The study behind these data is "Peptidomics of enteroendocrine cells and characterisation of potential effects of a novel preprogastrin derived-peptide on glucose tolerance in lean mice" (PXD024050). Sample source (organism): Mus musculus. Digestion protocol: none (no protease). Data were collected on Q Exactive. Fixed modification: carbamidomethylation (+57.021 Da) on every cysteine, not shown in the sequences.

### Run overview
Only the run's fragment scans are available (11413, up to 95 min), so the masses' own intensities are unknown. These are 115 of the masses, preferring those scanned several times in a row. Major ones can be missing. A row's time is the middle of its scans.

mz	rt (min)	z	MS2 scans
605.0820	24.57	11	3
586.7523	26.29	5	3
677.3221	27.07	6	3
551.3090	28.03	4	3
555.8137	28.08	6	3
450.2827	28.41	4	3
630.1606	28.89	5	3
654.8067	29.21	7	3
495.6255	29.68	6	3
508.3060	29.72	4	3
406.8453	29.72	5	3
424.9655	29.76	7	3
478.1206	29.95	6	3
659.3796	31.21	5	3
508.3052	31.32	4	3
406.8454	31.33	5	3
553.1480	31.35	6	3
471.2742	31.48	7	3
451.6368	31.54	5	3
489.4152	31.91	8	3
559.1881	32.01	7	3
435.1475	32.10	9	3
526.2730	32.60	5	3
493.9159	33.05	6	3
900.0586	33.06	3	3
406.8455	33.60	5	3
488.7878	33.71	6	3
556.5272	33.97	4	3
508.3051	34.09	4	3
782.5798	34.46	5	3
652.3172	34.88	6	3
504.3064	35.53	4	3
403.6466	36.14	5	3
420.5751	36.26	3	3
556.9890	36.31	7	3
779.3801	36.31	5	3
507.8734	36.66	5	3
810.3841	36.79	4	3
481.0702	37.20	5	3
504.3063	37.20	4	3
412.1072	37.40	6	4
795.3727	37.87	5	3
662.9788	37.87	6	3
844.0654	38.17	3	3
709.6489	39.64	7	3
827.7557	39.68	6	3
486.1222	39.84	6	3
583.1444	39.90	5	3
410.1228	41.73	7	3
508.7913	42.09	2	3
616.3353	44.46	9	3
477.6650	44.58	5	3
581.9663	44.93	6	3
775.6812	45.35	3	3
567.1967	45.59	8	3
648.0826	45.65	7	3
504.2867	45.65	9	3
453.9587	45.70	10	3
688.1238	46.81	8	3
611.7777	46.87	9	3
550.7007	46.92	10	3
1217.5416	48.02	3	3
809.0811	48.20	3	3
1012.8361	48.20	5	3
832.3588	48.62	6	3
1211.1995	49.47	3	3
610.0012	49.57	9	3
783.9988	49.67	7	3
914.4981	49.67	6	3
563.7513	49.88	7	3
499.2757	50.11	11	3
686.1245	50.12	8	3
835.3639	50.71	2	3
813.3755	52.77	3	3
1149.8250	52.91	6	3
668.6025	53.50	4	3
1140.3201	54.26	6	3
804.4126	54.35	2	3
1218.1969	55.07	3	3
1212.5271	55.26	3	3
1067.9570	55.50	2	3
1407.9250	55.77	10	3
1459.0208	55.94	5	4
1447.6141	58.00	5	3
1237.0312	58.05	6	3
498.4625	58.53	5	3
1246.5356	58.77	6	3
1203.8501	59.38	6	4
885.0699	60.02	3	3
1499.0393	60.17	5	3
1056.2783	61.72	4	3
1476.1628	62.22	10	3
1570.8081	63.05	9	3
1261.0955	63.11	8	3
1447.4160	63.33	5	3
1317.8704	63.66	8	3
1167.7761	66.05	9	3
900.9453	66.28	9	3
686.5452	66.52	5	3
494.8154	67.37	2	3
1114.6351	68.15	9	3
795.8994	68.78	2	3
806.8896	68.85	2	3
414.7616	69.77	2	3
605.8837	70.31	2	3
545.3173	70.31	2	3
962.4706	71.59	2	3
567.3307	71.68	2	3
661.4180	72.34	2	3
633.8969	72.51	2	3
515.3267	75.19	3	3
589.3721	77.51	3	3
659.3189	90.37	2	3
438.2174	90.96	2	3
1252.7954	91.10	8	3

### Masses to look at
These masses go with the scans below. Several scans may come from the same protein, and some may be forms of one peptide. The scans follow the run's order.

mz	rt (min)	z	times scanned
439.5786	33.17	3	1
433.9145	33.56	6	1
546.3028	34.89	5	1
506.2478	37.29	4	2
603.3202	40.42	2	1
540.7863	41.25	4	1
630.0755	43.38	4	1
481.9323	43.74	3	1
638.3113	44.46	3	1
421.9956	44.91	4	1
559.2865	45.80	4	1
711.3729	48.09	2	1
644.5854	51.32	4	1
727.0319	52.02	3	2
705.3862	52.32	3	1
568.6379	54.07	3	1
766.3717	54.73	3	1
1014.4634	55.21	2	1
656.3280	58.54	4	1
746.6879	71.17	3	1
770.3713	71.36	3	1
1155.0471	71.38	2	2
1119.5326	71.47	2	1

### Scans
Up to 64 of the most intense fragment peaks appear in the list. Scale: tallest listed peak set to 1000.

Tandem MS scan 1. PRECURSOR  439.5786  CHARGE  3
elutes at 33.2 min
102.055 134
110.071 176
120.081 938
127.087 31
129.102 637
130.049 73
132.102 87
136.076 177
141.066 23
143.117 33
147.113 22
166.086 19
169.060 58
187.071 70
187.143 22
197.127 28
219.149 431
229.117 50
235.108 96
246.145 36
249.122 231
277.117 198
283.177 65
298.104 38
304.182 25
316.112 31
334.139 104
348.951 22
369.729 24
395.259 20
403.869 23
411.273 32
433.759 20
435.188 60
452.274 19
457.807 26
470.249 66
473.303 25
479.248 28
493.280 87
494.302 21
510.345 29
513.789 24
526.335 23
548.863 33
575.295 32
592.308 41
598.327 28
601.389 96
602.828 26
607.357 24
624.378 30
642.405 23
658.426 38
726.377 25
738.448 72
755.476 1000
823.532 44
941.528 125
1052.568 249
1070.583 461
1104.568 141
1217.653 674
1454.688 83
Proposed peptides:
1. VFEGEPGKKVNL (99%)
Identified fragments: 755.476 is y7, 120.081 is immonium F, 1217.653 is y11, 1070.583 is y10, 219.149 is a2, 1052.568 is y10-H2O, 249.122 is int FE-CO, 277.117 is int FE, 102.055 is immonium E, 334.139 is int FEG, 132.102 is y1, 738.448 is y7-NH3, 187.071 is int EG, 283.177 is int PGK, 169.060 is int EG-H2O, 229.117 is y2-NH3, 658.426 is y6, 298.104 is int EGE-H2O, 246.145 is y2, 411.273 is int PGKK, 316.112 is int EGE, 624.378 is int PGKKVN, 473.303 is y4, 369.729 is y7-NH3^2+, 433.759 is y8-H2O^2+

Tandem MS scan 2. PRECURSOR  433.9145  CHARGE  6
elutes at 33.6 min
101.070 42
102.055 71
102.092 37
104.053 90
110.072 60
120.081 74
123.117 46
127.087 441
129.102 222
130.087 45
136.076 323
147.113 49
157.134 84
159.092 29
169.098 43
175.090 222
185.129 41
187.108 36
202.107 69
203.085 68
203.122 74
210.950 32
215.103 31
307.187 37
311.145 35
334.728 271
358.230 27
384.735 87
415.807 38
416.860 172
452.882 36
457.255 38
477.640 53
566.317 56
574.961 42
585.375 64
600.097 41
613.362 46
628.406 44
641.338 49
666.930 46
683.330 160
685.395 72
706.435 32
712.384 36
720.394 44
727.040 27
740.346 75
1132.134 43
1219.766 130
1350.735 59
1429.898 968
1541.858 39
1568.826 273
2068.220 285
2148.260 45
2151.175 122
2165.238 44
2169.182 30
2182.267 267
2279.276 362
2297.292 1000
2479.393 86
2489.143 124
Proposed peptides:
1. AMVDNWRPAQPLKNRKIKASFK (90%)
Identified fragments: 2297.292 is y19, 1429.898 is y12, 2279.276 is y19-H2O, 2068.220 is y17, 2182.267 is y18, 129.102 is y1-H2O, 175.090 is a2, 1219.766 is y10, 104.053 is immonium M, 120.081 is immonium F, 203.085 is b2, 147.113 is y1, 666.930 is y11^2+, 130.087 is y1-NH3, 2165.238 is y18-NH3, 169.098 is int PA, 101.070 is immonium Q, 187.108 is int VD-CO, 215.103 is int VD, 159.092 is immonium W

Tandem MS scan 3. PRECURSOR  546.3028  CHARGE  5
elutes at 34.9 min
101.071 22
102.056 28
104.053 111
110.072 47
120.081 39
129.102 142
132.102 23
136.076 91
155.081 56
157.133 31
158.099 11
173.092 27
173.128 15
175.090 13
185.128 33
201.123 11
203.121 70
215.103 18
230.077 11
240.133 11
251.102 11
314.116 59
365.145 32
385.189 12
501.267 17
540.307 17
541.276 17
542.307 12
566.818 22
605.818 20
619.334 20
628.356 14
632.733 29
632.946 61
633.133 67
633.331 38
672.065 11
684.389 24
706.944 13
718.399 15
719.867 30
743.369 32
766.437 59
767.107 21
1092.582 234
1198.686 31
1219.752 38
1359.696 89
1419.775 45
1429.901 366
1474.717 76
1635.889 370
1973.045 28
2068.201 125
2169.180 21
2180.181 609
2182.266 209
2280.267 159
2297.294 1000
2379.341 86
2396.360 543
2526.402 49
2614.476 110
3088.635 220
Against scan 2, the neutral mass is about 129.03 Da heavier. Recurring here: scan 2's y10, y12, y18 and y19.
Proposed peptides:
1. EAMVDNWRPAQPLKNRKIKASFK (90%)
Identified fragments: 2297.294 is y19, 2396.360 is y20, 1429.901 is y12, 2182.266 is y18, 2280.267 is y19-NH3, 129.102 is y1-H2O, 104.053 is immonium M, 2379.341 is y20-NH3, 314.116 is b3-H2O, 766.437 is y19^3+, 120.081 is immonium F, 1219.752 is y10, 1198.686 is y20^2+, 102.056 is a1, 173.092 is a2, 101.071 is immonium Q, 215.103 is int VD, 706.944 is y12-NH3^2+, 230.077 is int DN

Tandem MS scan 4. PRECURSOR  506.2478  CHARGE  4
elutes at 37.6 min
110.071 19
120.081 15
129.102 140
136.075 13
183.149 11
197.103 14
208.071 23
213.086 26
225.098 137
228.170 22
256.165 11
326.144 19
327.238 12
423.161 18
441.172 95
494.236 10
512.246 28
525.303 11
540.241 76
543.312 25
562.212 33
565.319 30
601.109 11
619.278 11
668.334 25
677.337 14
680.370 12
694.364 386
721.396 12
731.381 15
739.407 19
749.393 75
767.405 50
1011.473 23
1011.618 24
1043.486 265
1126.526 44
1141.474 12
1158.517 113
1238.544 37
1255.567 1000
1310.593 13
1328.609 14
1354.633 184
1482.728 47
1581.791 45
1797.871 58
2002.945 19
Proposed peptides:
1. SHTDVKVPDFSDYRRAE (99%)
Identified fragments: 1255.567 is y10, 694.364 is y5, 1043.486 is y8, 1354.633 is y11, 225.098 is b2, 1158.517 is y9, 441.172 is b4, 540.241 is b5, 749.393 is b7-H2O, 1797.871 is y15, 767.405 is b7, 1482.728 is y12, 1581.791 is y13, 1238.544 is y10-NH3, 562.212 is int PDFSD, 512.246 is a5, 213.086 is int PD, 668.334 is b6, 228.170 is int VK, 326.144 is b3, 739.407 is a7, 110.071 is immonium H, 423.161 is b4-H2O, 120.081 is immonium F, 677.337 is y5-NH3, 197.103 is a2, 1328.609 is b12, 136.075 is immonium Y, 1310.593 is b12-H2O, 327.238 is int VKV, 619.278 is y10-H2O^2+

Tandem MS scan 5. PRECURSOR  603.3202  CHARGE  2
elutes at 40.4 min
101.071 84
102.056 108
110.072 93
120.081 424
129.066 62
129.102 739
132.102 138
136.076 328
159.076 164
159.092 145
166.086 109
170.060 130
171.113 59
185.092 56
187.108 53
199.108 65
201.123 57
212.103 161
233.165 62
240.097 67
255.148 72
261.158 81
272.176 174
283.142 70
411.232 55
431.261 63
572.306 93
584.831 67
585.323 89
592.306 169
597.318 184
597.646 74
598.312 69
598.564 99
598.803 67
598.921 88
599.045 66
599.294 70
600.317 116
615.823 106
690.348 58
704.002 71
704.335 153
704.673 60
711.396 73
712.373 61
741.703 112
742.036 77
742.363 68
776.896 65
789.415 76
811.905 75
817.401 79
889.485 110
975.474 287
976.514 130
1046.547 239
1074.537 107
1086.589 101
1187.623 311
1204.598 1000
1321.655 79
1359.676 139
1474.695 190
Proposed peptides:
1. ASASSTNLKDVL (90%)
Identified fragments: 975.474 is b10, 1046.547 is a11, 159.076 is b2, 212.103 is b3-H2O, 132.102 is y1, 976.514 is y9, 889.485 is y8, 1074.537 is b11

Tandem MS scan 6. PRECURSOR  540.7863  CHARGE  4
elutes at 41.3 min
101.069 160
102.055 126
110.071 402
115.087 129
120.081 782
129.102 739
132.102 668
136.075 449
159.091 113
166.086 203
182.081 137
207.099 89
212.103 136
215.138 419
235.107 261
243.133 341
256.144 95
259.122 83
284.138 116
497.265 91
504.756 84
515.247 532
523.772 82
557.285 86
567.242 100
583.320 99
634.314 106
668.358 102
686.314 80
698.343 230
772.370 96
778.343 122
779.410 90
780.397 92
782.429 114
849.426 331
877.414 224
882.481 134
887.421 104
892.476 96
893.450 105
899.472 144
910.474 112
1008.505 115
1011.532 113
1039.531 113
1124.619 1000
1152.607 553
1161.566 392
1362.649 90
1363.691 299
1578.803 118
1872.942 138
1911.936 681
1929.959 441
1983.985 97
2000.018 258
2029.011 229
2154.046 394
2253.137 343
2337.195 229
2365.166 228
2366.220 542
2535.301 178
Proposed peptides:
1. LEQGKAKNPWPNVDAHSGVL (90%)
Identified fragments: 1124.619 is a10, 1911.936 is b18-H2O, 132.102 is y1, 1152.607 is b10, 1929.959 is b18, 215.138 is a2, 110.071 is immonium H, 243.133 is b2, 1363.691 is b12, 698.343 is y7, 2029.011 is b19, 101.069 is immonium Q, 1872.942 is b17, 102.055 is immonium E, 1008.505 is y10, 159.091 is immonium W, 893.450 is b16^2+, 583.320 is y6, 780.397 is b14-H2O^2+, 779.410 is y8-H2O, 504.756 is y10^2+

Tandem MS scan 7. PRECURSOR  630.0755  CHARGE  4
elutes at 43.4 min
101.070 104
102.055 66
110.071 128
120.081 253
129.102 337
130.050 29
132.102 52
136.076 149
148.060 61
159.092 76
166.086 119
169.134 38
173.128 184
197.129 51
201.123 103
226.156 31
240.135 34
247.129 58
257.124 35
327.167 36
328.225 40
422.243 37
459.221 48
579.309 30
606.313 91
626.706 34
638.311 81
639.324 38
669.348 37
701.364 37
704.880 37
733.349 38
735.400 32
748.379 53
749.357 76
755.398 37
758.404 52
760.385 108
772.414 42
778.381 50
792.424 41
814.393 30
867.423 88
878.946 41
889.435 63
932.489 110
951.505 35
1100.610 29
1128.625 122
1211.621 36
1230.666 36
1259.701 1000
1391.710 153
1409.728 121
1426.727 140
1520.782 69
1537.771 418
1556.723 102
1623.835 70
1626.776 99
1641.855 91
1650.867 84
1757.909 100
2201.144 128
Proposed peptides:
1. TVYTHVLHPYPTQITQSEKQF (99%)
Identified fragments: 1537.771 is b13, 120.081 is immonium F, 173.128 is a2, 1391.710 is b12-H2O, 136.076 is immonium Y, 110.071 is immonium H, 1409.728 is b12, 166.086 is y1, 760.385 is b13-H2O^2+, 101.070 is immonium Q, 201.123 is b2, 606.313 is b10^2+, 867.423 is y7, 1650.867 is b14, 638.311 is y5, 749.357 is y6-NH3, 102.055 is immonium E, 459.221 is int PYPT, 639.324 is y16^3+, 422.243 is y3, 701.364 is b6, 1211.621 is b10, 327.167 is int PTQ, 951.505 is b8

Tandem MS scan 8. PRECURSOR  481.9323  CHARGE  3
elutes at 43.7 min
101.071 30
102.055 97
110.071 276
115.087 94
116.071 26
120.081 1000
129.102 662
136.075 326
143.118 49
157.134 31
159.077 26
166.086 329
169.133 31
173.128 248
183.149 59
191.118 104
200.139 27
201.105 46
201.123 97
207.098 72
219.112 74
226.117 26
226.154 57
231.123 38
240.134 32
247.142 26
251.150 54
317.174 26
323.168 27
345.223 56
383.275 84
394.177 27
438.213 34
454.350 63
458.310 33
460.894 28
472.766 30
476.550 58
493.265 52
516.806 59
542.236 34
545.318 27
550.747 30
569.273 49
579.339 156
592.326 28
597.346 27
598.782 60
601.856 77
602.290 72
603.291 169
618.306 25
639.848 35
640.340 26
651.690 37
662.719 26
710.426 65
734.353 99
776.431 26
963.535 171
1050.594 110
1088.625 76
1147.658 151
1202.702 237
Proposed peptides:
1. FALKHLPKDPMF (99%)
Identified fragments: 120.081 is immonium F, 166.086 is y1, 110.071 is immonium H, 579.339 is b5-H2O, 1147.658 is b10, 1050.594 is b9, 191.118 is a2, 734.353 is y6, 219.112 is b2, 710.426 is b6, 516.806 is b9-H2O^2+, 226.154 is int PK, 251.150 is int HL, 569.273 is int PKDPM, 201.105 is b2-H2O, 639.848 is b11^2+, 597.346 is b5, 394.177 is y3, 640.340 is y11-NH3^2+

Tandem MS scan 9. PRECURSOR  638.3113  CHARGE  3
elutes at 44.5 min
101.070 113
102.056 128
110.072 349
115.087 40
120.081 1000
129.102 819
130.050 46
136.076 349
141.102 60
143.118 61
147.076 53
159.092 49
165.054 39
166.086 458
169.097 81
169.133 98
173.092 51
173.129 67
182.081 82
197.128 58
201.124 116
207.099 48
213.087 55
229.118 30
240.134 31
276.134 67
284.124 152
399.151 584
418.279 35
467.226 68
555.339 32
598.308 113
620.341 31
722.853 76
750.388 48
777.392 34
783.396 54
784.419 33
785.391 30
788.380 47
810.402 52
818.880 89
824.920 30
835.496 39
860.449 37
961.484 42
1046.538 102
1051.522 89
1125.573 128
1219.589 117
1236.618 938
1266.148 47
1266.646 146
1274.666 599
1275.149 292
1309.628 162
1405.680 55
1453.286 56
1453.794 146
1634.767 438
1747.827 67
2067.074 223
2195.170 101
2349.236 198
Proposed peptides:
1. FQKGHPDLQGQPADDIF (90%)
Identified fragments: 120.081 is immonium F, 1236.618 is b11, 399.151 is int PADD, 166.086 is y1, 1634.767 is b15, 110.072 is immonium H, 284.124 is int PAD, 1219.589 is b11-NH3, 101.070 is immonium Q, 598.308 is b5, 1051.522 is b9, 276.134 is b2, 1747.827 is b16, 810.402 is b7

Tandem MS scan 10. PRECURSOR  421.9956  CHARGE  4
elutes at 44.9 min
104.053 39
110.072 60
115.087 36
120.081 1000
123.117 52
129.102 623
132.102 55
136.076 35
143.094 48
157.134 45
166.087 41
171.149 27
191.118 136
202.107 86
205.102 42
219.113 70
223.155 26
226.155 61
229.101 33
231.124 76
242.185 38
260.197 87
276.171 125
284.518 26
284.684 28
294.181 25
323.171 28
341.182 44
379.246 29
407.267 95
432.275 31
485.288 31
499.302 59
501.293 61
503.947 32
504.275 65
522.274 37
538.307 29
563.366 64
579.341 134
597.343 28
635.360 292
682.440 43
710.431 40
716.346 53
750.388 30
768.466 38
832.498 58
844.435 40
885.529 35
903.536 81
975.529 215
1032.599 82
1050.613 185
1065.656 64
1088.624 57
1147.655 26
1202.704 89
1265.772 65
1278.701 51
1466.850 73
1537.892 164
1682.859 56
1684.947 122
Relative to scan 8, this peptide measures about 241.18 Da heavier. Shared peaks include that scan's b2, b5, b6, b9 and b10. Moved by the same mass: that scan's y1 to 407.267 (y3 here), y3 to 635.360 (y5 here), y6 to 975.529 (y8 here).
Proposed peptides:
1. FALKHLPKDPMFKL (99%)
Identified fragments: 120.081 is immonium F, 635.360 is y5, 975.529 is y8, 1050.613 is b9, 1537.892 is y13, 191.118 is a2, 579.341 is b5-H2O, 276.171 is int FK, 407.267 is y3, 260.197 is y2, 1032.599 is b9-H2O, 1466.850 is y12, 219.113 is b2, 226.155 is int PK, 110.072 is immonium H, 1088.624 is y9, 132.102 is y1, 716.346 is int PKDPMF, 1278.701 is b11, 341.182 is int PKD, 682.440 is a6, 710.431 is b6, 104.053 is immonium M, 242.185 is y2-H2O, 229.101 is int PM, 750.388 is y6, 379.246 is int LKH, 538.307 is y4, 597.343 is b5, 1147.655 is b10

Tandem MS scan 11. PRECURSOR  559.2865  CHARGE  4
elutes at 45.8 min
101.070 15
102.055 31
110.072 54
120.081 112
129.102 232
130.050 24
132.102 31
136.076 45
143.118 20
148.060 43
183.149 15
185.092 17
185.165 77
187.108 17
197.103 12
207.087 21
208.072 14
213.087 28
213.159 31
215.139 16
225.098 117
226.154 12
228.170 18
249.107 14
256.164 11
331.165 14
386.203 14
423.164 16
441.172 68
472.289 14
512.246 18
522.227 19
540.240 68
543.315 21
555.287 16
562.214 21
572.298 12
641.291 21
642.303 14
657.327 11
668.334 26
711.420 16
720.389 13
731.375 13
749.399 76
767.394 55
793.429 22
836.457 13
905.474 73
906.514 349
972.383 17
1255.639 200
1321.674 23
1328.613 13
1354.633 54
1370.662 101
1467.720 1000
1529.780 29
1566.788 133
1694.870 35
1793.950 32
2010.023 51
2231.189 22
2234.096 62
Relative to scan 4, this peptide measures about 212.15 Da heavier. Recurring here: scan 4's b2, b4, b5, b6 and b12. Moved by the same mass: scan 4's y5 to 906.514 (y7 here), y8 to 1255.639 (y10 here), y9 to 1370.662 (y11 here), y10 to 1467.720 (y12 here), y11 to 1566.788 (y13 here).
Proposed peptides:
1. SHTDVKVPDFSDYRRAEVL (99%)
Identified fragments: 1467.720 is y12, 906.514 is y7, 1255.639 is y10, 1566.788 is y13, 225.098 is b2, 120.081 is immonium F, 1370.662 is y11, 749.399 is b7-H2O, 540.240 is b5, 441.172 is b4, 110.072 is immonium H, 2010.023 is y17, 136.076 is immonium Y, 1694.870 is y14, 1793.950 is y15, 102.055 is immonium E, 132.102 is y1, 213.159 is y2-H2O, 213.087 is int PD, 668.334 is b6, 562.214 is int PDFSD, 207.087 is b2-H2O, 522.227 is b5-H2O, 512.246 is a5, 228.170 is int VK, 185.092 is int PD-CO, 423.164 is b4-H2O, 1328.613 is b12, 197.103 is a2

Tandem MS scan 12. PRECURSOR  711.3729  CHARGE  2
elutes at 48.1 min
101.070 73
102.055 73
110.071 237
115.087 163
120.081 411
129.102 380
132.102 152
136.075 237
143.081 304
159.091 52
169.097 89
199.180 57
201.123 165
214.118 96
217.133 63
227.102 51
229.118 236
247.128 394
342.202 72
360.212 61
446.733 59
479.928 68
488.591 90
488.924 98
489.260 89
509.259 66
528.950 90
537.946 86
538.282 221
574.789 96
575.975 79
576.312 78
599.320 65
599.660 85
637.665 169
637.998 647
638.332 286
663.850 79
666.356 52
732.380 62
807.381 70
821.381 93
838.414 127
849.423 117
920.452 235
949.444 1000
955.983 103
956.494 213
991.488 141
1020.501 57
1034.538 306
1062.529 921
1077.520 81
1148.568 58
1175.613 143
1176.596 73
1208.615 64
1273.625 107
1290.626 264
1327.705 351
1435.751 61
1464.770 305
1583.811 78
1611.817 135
Proposed peptides:
1. AAAGGVEHQQLLDL (99%)
Identified fragments: 949.444 is b10, 1062.529 is b11, 247.128 is y2, 1034.538 is a11, 143.081 is b2, 110.071 is immonium H, 229.118 is y2-H2O, 115.087 is a2, 132.102 is y1, 1175.613 is b12, 1273.625 is b13-NH3, 214.118 is b3, 821.381 is b9, 489.260 is y8-H2O^2+, 101.070 is immonium Q, 102.055 is immonium E, 342.202 is y3-H2O, 1208.615 is y11, 360.212 is y3

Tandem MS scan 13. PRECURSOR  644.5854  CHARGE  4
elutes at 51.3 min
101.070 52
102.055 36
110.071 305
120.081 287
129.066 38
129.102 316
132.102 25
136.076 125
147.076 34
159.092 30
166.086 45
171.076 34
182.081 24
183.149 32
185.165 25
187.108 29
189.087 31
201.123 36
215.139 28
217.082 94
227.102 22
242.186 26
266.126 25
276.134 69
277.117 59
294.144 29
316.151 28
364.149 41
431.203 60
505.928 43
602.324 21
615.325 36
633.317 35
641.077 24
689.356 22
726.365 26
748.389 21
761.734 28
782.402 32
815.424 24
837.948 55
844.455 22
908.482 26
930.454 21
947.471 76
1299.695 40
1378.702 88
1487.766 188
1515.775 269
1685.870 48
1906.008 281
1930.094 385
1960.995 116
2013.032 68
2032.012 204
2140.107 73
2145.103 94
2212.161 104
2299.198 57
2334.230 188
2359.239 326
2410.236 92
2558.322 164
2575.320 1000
Proposed peptides:
1. TDFAKYSRPAQLHIGFQALHQF (99%)
Identified fragments: 2575.320 is prec, 2359.239 is y20, 110.071 is immonium H, 120.081 is immonium F, 1515.775 is b13, 1487.766 is a13, 136.076 is immonium Y, 1960.995 is b17, 2212.161 is y19, 217.082 is b2, 2145.103 is b19, 2410.236 is b21, 1378.702 is b12, 947.471 is y8, 276.134 is y2-H2O, 2013.032 is y17, 431.203 is y3, 277.117 is y2-NH3, 101.070 is immonium Q, 1685.870 is b15, 166.086 is y1, 505.928 is b13^3+, 364.149 is b3, 615.325 is y5, 633.317 is b11^2+, 189.087 is a2, 294.144 is y2, 266.126 is int HQ, 930.454 is y8-NH3

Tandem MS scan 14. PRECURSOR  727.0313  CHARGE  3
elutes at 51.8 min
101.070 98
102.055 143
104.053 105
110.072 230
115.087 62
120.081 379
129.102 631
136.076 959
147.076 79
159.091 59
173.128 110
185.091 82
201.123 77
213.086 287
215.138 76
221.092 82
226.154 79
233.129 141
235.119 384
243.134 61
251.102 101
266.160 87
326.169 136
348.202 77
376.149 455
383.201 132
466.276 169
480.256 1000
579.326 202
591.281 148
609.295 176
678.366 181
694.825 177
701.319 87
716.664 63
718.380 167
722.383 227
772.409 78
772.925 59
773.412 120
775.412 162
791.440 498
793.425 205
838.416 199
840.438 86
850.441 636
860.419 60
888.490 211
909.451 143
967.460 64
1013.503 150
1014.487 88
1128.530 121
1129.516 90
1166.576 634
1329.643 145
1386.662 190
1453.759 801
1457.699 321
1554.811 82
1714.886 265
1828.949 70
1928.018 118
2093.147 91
Proposed peptides:
1. KHSLPDLPYDYGALEPHIN (99%)
Identified fragments: 480.256 is y4, 136.076 is immonium Y, 850.441 is y8, 1166.576 is b10, 791.440 is b7, 376.149 is int PYD, 235.119 is int PH, 1457.699 is b13, 213.086 is int PD, 110.072 is immonium H, 722.383 is y6, 888.490 is b8, 793.425 is y7, 1386.662 is b12, 694.825 is y12^2+, 609.295 is y5, 466.276 is b4, 775.412 is y7-H2O, 1013.503 is y9, 591.281 is y5-H2O, 1329.643 is b11, 102.055 is immonium E, 326.169 is int LPD, 383.201 is y3, 1128.530 is y10, 173.128 is int SL-CO, 266.160 is b2, 221.092 is int YG, 185.091 is int PD-CO, 348.202 is int PHI, 201.123 is int SL, 215.138 is int LE-CO, 243.134 is int LE

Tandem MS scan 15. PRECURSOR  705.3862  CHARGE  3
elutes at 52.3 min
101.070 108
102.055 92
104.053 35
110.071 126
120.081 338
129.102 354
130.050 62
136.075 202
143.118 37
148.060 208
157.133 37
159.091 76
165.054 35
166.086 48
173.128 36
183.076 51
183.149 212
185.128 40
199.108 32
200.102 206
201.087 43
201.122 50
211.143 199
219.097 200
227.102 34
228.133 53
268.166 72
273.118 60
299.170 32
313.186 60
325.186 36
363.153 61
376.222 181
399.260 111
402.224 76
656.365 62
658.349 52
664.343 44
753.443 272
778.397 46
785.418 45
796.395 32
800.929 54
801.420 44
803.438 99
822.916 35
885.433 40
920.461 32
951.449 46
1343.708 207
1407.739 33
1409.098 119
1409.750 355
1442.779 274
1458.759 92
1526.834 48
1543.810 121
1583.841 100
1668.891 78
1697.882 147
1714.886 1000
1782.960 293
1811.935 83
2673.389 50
Proposed peptides:
1. AQIAAKNLDKEYLPIGGLAE (90%)
Identified fragments: 1782.960 is b17, 148.060 is y1, 200.102 is b2, 136.075 is immonium Y, 219.097 is y2, 101.070 is immonium Q, 102.055 is immonium E, 656.365 is y7, 130.050 is y1-H2O, 313.186 is b3, 183.076 is b2-NH3, 201.087 is y2-H2O

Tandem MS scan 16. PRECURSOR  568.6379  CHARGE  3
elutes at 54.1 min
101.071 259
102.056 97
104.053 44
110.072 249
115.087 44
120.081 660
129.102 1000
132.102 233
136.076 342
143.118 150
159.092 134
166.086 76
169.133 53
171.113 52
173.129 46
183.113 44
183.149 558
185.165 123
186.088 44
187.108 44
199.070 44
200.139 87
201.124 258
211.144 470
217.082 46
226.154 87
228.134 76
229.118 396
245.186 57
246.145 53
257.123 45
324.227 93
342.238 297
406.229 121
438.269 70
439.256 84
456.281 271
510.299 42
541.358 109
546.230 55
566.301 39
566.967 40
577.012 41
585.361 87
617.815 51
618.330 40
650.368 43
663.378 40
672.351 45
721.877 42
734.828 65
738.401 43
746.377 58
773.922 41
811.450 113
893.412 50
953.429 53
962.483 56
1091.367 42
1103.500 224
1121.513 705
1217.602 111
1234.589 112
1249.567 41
Proposed peptides:
1. IDTATAQHDPALQPLL (99%)
Identified fragments: 1121.513 is b11, 229.118 is b2, 342.238 is y3, 101.071 is immonium Q, 201.124 is a2, 110.072 is immonium H, 132.102 is y1, 1103.500 is b11-H2O, 1234.589 is b12, 1217.602 is b12-NH3, 324.227 is y3-H2O, 245.186 is y2, 953.429 is b9, 617.815 is b12^2+, 738.401 is y14^2+, 566.301 is y10^2+

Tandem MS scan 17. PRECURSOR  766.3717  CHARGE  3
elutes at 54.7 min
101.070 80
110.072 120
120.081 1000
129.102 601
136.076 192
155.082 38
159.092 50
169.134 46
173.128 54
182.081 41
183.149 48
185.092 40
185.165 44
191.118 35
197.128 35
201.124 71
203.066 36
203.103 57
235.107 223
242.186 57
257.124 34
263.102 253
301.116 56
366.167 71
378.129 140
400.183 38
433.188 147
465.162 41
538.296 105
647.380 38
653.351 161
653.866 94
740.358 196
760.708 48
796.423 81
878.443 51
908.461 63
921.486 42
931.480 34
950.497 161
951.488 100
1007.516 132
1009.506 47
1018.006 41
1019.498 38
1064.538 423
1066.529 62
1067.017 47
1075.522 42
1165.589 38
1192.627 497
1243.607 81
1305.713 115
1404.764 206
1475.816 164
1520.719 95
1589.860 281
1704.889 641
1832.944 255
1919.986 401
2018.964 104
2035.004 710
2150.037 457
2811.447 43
Proposed peptides:
1. FDDSQDNAVLKGGPLSDSYRL (99%)
Identified fragments: 120.081 is immonium F, 2035.004 is y19, 1704.889 is y16, 1192.627 is y11, 2150.037 is y20, 1064.538 is y10, 1919.986 is y18, 1589.860 is y15, 1832.944 is y17, 263.102 is b2, 235.107 is a2, 1404.764 is y13, 740.358 is y6, 136.076 is immonium Y, 1475.816 is y14, 950.497 is y8, 653.351 is y12^2+, 378.129 is b3, 1007.516 is y9, 1305.713 is y12, 538.296 is y4, 951.488 is y18-H2O^2+, 101.070 is immonium Q, 201.124 is int LS, 908.461 is y17-NH3^2+, 1066.529 is y20-H2O^2+, 242.186 is int LK, 301.116 is int DNA, 173.128 is int LS-CO, 1009.506 is y19-NH3^2+, 1067.017 is y20-NH3^2+, 1075.522 is y20^2+, 465.162 is b4, 1018.006 is y19^2+, 400.183 is int DNAV, 155.082 is int GP, 203.066 is int DS

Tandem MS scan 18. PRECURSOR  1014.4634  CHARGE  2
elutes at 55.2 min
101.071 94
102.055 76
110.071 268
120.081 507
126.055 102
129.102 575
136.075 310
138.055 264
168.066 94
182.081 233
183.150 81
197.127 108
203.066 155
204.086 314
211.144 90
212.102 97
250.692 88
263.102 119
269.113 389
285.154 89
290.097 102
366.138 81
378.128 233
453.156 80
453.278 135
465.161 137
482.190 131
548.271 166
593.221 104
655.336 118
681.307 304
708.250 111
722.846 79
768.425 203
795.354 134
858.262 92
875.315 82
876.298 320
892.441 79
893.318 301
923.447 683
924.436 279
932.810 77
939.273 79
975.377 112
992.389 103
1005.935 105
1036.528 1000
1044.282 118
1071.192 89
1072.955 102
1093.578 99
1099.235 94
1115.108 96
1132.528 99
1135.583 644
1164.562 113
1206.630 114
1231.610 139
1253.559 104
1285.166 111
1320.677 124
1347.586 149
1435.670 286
Compared with scan 17, the neutral mass is about 269.18 Da lighter. Recurring here: that scan's b2, b3 and b4. Shifted by that mass: that scan's y4 to 269.113 (y2 here), y8 to 681.307 (y6 here), y10 to 795.354 (y8 here), y11 to 923.447 (y9 here), y12 to 1036.528 (y10 here).
Proposed peptides:
1. FDDSQDNAVLKGGPLSDSY (99%)
Identified fragments: 1036.528 is y10, 923.447 is y9, 1135.583 is y11, 120.081 is immonium F, 269.113 is y2, 876.298 is b8-NH3, 136.075 is immonium Y, 681.307 is y6, 893.318 is b8, 182.081 is y1, 378.128 is b3, 203.066 is int DS, 465.161 is b4, 795.354 is y8, 1320.677 is y13, 263.102 is b2, 1206.630 is y12, 975.377 is b9-NH3, 708.250 is b6, 1005.935 is prec-NH3^2+, 593.221 is b5, 992.389 is b9, 290.097 is int SDS, 212.102 is int GGP, 101.071 is immonium Q, 211.144 is int PL, 285.154 is int NAV, 875.315 is b8-H2O, 183.150 is int PL-CO, 453.156 is y4-H2O, 722.846 is b14^2+

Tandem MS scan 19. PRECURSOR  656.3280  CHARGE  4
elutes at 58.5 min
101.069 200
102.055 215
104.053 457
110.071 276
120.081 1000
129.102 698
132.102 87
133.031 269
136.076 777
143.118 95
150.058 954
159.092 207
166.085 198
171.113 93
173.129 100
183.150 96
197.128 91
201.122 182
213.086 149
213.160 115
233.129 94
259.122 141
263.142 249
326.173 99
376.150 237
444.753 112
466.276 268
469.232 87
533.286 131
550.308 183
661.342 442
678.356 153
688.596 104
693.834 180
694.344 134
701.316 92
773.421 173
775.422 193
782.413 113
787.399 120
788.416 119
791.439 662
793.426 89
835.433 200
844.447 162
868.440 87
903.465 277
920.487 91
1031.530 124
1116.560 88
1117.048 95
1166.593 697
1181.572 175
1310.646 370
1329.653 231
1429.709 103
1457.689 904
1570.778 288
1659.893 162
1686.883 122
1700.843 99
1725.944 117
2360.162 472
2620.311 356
Relative to scan 14, the neutral mass is about 443.21 Da heavier. Shared peaks include that scan's b4, b7, b10, b11 and b13.
Proposed peptides:
1. KHSLPDLPYDYGALEPHINAQIM (99%)
Identified fragments: 150.058 is y1, 1457.689 is b13, 136.076 is immonium Y, 1166.593 is b10, 791.439 is b7, 2360.162 is b21, 104.053 is immonium M, 661.342 is b6-NH3, 1570.778 is b14, 110.071 is immonium H, 466.276 is b4, 263.142 is y2, 376.150 is int PYD, 1329.653 is b11, 102.055 is immonium E, 101.069 is immonium Q, 201.122 is int SL, 693.834 is b12^2+, 773.421 is b7-H2O, 678.356 is b6, 213.086 is int PD, 533.286 is int PHINA, 787.399 is b21^3+, 444.753 is b8^2+, 1429.709 is a13, 173.129 is int SL-CO, 326.173 is int LPD, 701.316 is int PDLPYD, 1116.560 is b20^2+

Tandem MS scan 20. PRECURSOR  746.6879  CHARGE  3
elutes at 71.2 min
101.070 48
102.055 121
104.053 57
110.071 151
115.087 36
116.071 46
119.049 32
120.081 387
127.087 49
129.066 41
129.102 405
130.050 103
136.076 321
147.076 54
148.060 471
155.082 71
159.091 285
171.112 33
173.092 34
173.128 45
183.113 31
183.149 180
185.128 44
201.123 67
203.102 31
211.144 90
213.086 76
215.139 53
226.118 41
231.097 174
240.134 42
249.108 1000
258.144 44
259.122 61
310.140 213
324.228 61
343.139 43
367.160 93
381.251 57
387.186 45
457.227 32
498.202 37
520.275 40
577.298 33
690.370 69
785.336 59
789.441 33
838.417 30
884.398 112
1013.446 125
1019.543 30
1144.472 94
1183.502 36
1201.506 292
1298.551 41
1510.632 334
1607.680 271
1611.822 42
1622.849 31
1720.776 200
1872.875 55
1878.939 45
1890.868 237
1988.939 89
Proposed peptides:
1. SSWWTHVEMGPPDPILGVTE (99%)
Identified fragments: 249.108 is y2, 148.060 is y1, 1510.632 is b13, 1201.506 is b10, 159.091 is immonium W, 1607.680 is b14, 1890.868 is b17, 310.140 is int PPD, 1720.776 is b15, 183.149 is int PI-CO, 231.097 is y2-H2O, 110.071 is immonium H, 1013.446 is b8, 102.055 is immonium E, 884.398 is b7, 130.050 is y1-H2O, 1144.472 is b9, 367.160 is int GPPD, 211.144 is int PI, 213.086 is int PD, 155.082 is int GP, 201.123 is int VT, 324.228 is int PIL, 785.336 is b6, 381.251 is int PILG, 104.053 is immonium M, 1872.875 is b17-H2O, 147.076 is a2, 127.087 is int GP-CO, 387.186 is y4-H2O, 173.128 is int VT-CO, 258.144 is int GVT, 343.139 is b3-H2O, 240.134 is int GVT-H2O, 1298.551 is b11, 520.275 is int PPDPI, 1183.502 is b10-H2O, 171.112 is int LG, 183.113 is int VT-H2O, 1019.543 is y10-H2O

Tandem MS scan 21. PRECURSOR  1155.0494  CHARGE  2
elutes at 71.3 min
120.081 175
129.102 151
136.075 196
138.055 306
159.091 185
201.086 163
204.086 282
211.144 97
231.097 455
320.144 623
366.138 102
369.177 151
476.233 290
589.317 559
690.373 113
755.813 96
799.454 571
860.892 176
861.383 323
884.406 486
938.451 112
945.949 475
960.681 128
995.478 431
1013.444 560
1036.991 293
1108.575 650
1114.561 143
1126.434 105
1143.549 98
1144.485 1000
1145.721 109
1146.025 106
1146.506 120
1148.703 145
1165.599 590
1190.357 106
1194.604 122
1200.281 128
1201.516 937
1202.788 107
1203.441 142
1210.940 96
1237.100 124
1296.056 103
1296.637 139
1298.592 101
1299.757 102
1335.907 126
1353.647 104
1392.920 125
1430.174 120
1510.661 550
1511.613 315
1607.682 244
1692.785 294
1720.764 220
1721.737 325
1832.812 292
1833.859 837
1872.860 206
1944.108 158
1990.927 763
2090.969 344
Relative to scan 20, this peptide measures about 71.04 Da heavier. The peaks in common include scan 20's b7, b8, b9, b10, b13, b14 and b15. Shifted by that mass: scan 20's y2 to 320.144 (y3 here).
Proposed peptides:
1. SSWWTHVEMGPPDPILGVTEA (99%)
Identified fragments: 1144.485 is b9, 1201.516 is b10, 1833.859 is b16, 1108.575 is y11, 320.144 is y3, 1165.599 is y12, 799.454 is y8, 1013.444 is b8, 589.317 is y6, 1510.661 is b13, 884.406 is b7, 945.949 is b17^2+, 231.097 is int TE, 995.478 is b18^2+, 2090.969 is b19, 1692.785 is a15, 1036.991 is b19-H2O^2+, 476.233 is y5, 1607.682 is b14, 1720.764 is b15, 1872.860 is b17-H2O, 159.091 is immonium W, 860.892 is b15^2+, 201.086 is y2-H2O, 1296.637 is y13, 1146.025 is prec-H2O^2+, 211.144 is int PI, 755.813 is b13^2+

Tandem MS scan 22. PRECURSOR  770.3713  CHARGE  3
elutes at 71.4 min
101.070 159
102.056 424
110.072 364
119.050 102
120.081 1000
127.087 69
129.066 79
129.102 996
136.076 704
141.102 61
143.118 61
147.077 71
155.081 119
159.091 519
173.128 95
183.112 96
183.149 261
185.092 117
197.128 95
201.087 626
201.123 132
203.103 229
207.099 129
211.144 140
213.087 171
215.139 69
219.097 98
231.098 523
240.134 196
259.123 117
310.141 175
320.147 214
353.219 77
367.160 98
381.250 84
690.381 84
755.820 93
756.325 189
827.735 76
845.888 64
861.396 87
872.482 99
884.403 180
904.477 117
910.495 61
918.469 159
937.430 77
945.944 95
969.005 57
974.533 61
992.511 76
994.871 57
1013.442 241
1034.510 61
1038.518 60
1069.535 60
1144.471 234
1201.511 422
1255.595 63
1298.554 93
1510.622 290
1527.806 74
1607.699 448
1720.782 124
Same neutral mass as scan 21, at another charge and at about the same time. Shared peaks include that scan's b8, b9, b10, b13^2+, b14, b15, b17^2+ and y3.
Proposed peptides:
1. SSWWTHVEMGPPDPILGVTEA (99%)
Identified fragments: 201.087 is y2-H2O, 159.091 is immonium W, 1607.699 is b14, 102.056 is immonium E, 1201.511 is b10, 110.072 is immonium H, 1510.622 is b13, 1013.442 is b8, 1144.471 is b9, 320.147 is y3, 884.403 is b7, 310.141 is int PPD, 1720.782 is b15, 367.160 is int GPPD, 219.097 is y2, 945.944 is b17^2+, 755.820 is b13^2+, 1298.554 is b11, 381.250 is int PILG, 147.077 is a2

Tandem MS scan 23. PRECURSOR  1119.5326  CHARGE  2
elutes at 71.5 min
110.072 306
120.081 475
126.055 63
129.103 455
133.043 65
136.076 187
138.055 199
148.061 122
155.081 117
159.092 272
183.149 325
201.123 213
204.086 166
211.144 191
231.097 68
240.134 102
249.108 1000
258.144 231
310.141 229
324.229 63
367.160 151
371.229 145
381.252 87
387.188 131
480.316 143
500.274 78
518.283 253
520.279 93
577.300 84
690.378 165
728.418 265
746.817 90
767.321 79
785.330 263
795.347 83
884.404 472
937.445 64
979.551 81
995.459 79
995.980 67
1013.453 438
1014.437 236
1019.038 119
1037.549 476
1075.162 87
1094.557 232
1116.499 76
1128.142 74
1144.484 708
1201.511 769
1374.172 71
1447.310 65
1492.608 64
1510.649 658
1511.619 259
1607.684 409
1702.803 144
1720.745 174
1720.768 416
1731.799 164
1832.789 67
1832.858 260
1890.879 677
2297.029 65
The same neutral mass as scan 20, at another charge and at about the same time. Shared peaks include scan 20's b9, b10, b13, b14, b15, b17, y1 and y2.
Proposed peptides:
1. SSWWTHVEMGPPDPILGVTE (99%)
Identified fragments: 249.108 is y2, 1201.511 is b10, 1144.484 is b9, 1890.879 is b17, 1510.649 is b13, 1037.549 is y10, 884.404 is b7, 1013.453 is b8, 1720.768 is b15, 1607.684 is b14, 183.149 is int PI-CO, 110.072 is immonium H, 159.092 is immonium W, 728.418 is y7, 785.330 is b6, 518.283 is y5, 1094.557 is y11, 258.144 is int GVT, 310.141 is int PPD, 201.123 is int VT, 211.144 is int PI, 367.160 is int GPPD, 371.229 is int LGVT, 480.316 is int PILGV, 387.188 is y4-H2O, 148.061 is y1, 155.081 is int GP, 240.134 is int GVT-H2O, 520.279 is int PPDPI, 746.817 is b13-H2O^2+, 795.347 is b14-H2O^2+, 767.321 is b6-H2O, 500.274 is y5-H2O, 1116.499 is a9, 231.097 is y2-H2O, 1492.608 is b13-H2O, 324.229 is int PIL

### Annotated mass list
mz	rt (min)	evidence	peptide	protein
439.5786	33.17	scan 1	VFEGEPGKKVNL	Prdx5
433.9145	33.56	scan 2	AMVDNWRPAQPLKNRKIKASFK	Ca2
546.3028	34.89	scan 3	EAMVDNWRPAQPLKNRKIKASFK	Ca2
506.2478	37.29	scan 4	SHTDVKVPDFSDYRRAE	Uqcrfs1
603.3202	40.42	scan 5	ASASSTNLKDVL	Cs
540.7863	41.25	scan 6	LEQGKAKNPWPNVDAHSGVL	Cs
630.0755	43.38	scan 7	TVYTHVLHPYPTQITQSEKQF	Rpn1
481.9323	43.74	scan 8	FALKHLPKDPMF	Cs
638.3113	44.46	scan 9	FQKGHPDLQGQPADDIF	Lman1
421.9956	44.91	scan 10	FALKHLPKDPMFKL	Cs
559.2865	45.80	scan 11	SHTDVKVPDFSDYRRAEVL	Uqcrfs1
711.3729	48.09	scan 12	AAAGGVEHQQLLDL	Uqcrc1
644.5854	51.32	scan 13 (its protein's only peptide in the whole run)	TDFAKYSRPAQLHIGFQALHQF	Uba1 (rests on one peptide)
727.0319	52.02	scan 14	KHSLPDLPYDYGALEPHIN	Sod2
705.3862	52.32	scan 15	AQIAAKNLDKEYLPIGGLAE	Got2
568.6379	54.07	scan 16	IDTATAQHDPALQPLL	Ca2
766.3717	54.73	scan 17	FDDSQDNAVLKGGPLSDSYRL	Ca2
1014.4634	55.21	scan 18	FDDSQDNAVLKGGPLSDSY	Ca2
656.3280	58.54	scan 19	KHSLPDLPYDYGALEPHINAQIM	Sod2
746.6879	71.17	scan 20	SSWWTHVEMGPPDPILGVTE	Got2
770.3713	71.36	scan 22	SSWWTHVEMGPPDPILGVTEA	Got2
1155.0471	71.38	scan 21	SSWWTHVEMGPPDPILGVTEA	Got2
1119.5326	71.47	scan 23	SSWWTHVEMGPPDPILGVTE	Got2

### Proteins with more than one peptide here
- Scans 2, 3, 16, 17 and 18: 5 peptides of Carbonic anhydrase 2 (Ca2, P00920). These scans cover residues 33-48, 70-90 and 238-260 of its 260 residues.
- Scans 4 and 11: 2 peptides of Cytochrome b-c1 complex subunit Rieske, mitochondrial (Uqcrfs1, Q9CR68). These scans cover residues 79-97 of its 274 residues.
- Scans 5, 6, 8 and 10: 4 peptides of Citrate synthase, mitochondrial (Cs, Q9CZU6). These scans cover residues 26-37, 363-376 and 389-408 of its 464 residues.
- Scans 14 and 19: 2 peptides of Superoxide dismutase [Mn], mitochondrial (Sod2, P09671). These scans cover residues 25-47 of its 222 residues.
- Scans 15, 20, 21, 22 and 23: 3 peptides of Aspartate aminotransferase, mitochondrial (Got2, P05202). These scans cover residues 30-50 and 85-104 of its 430 residues.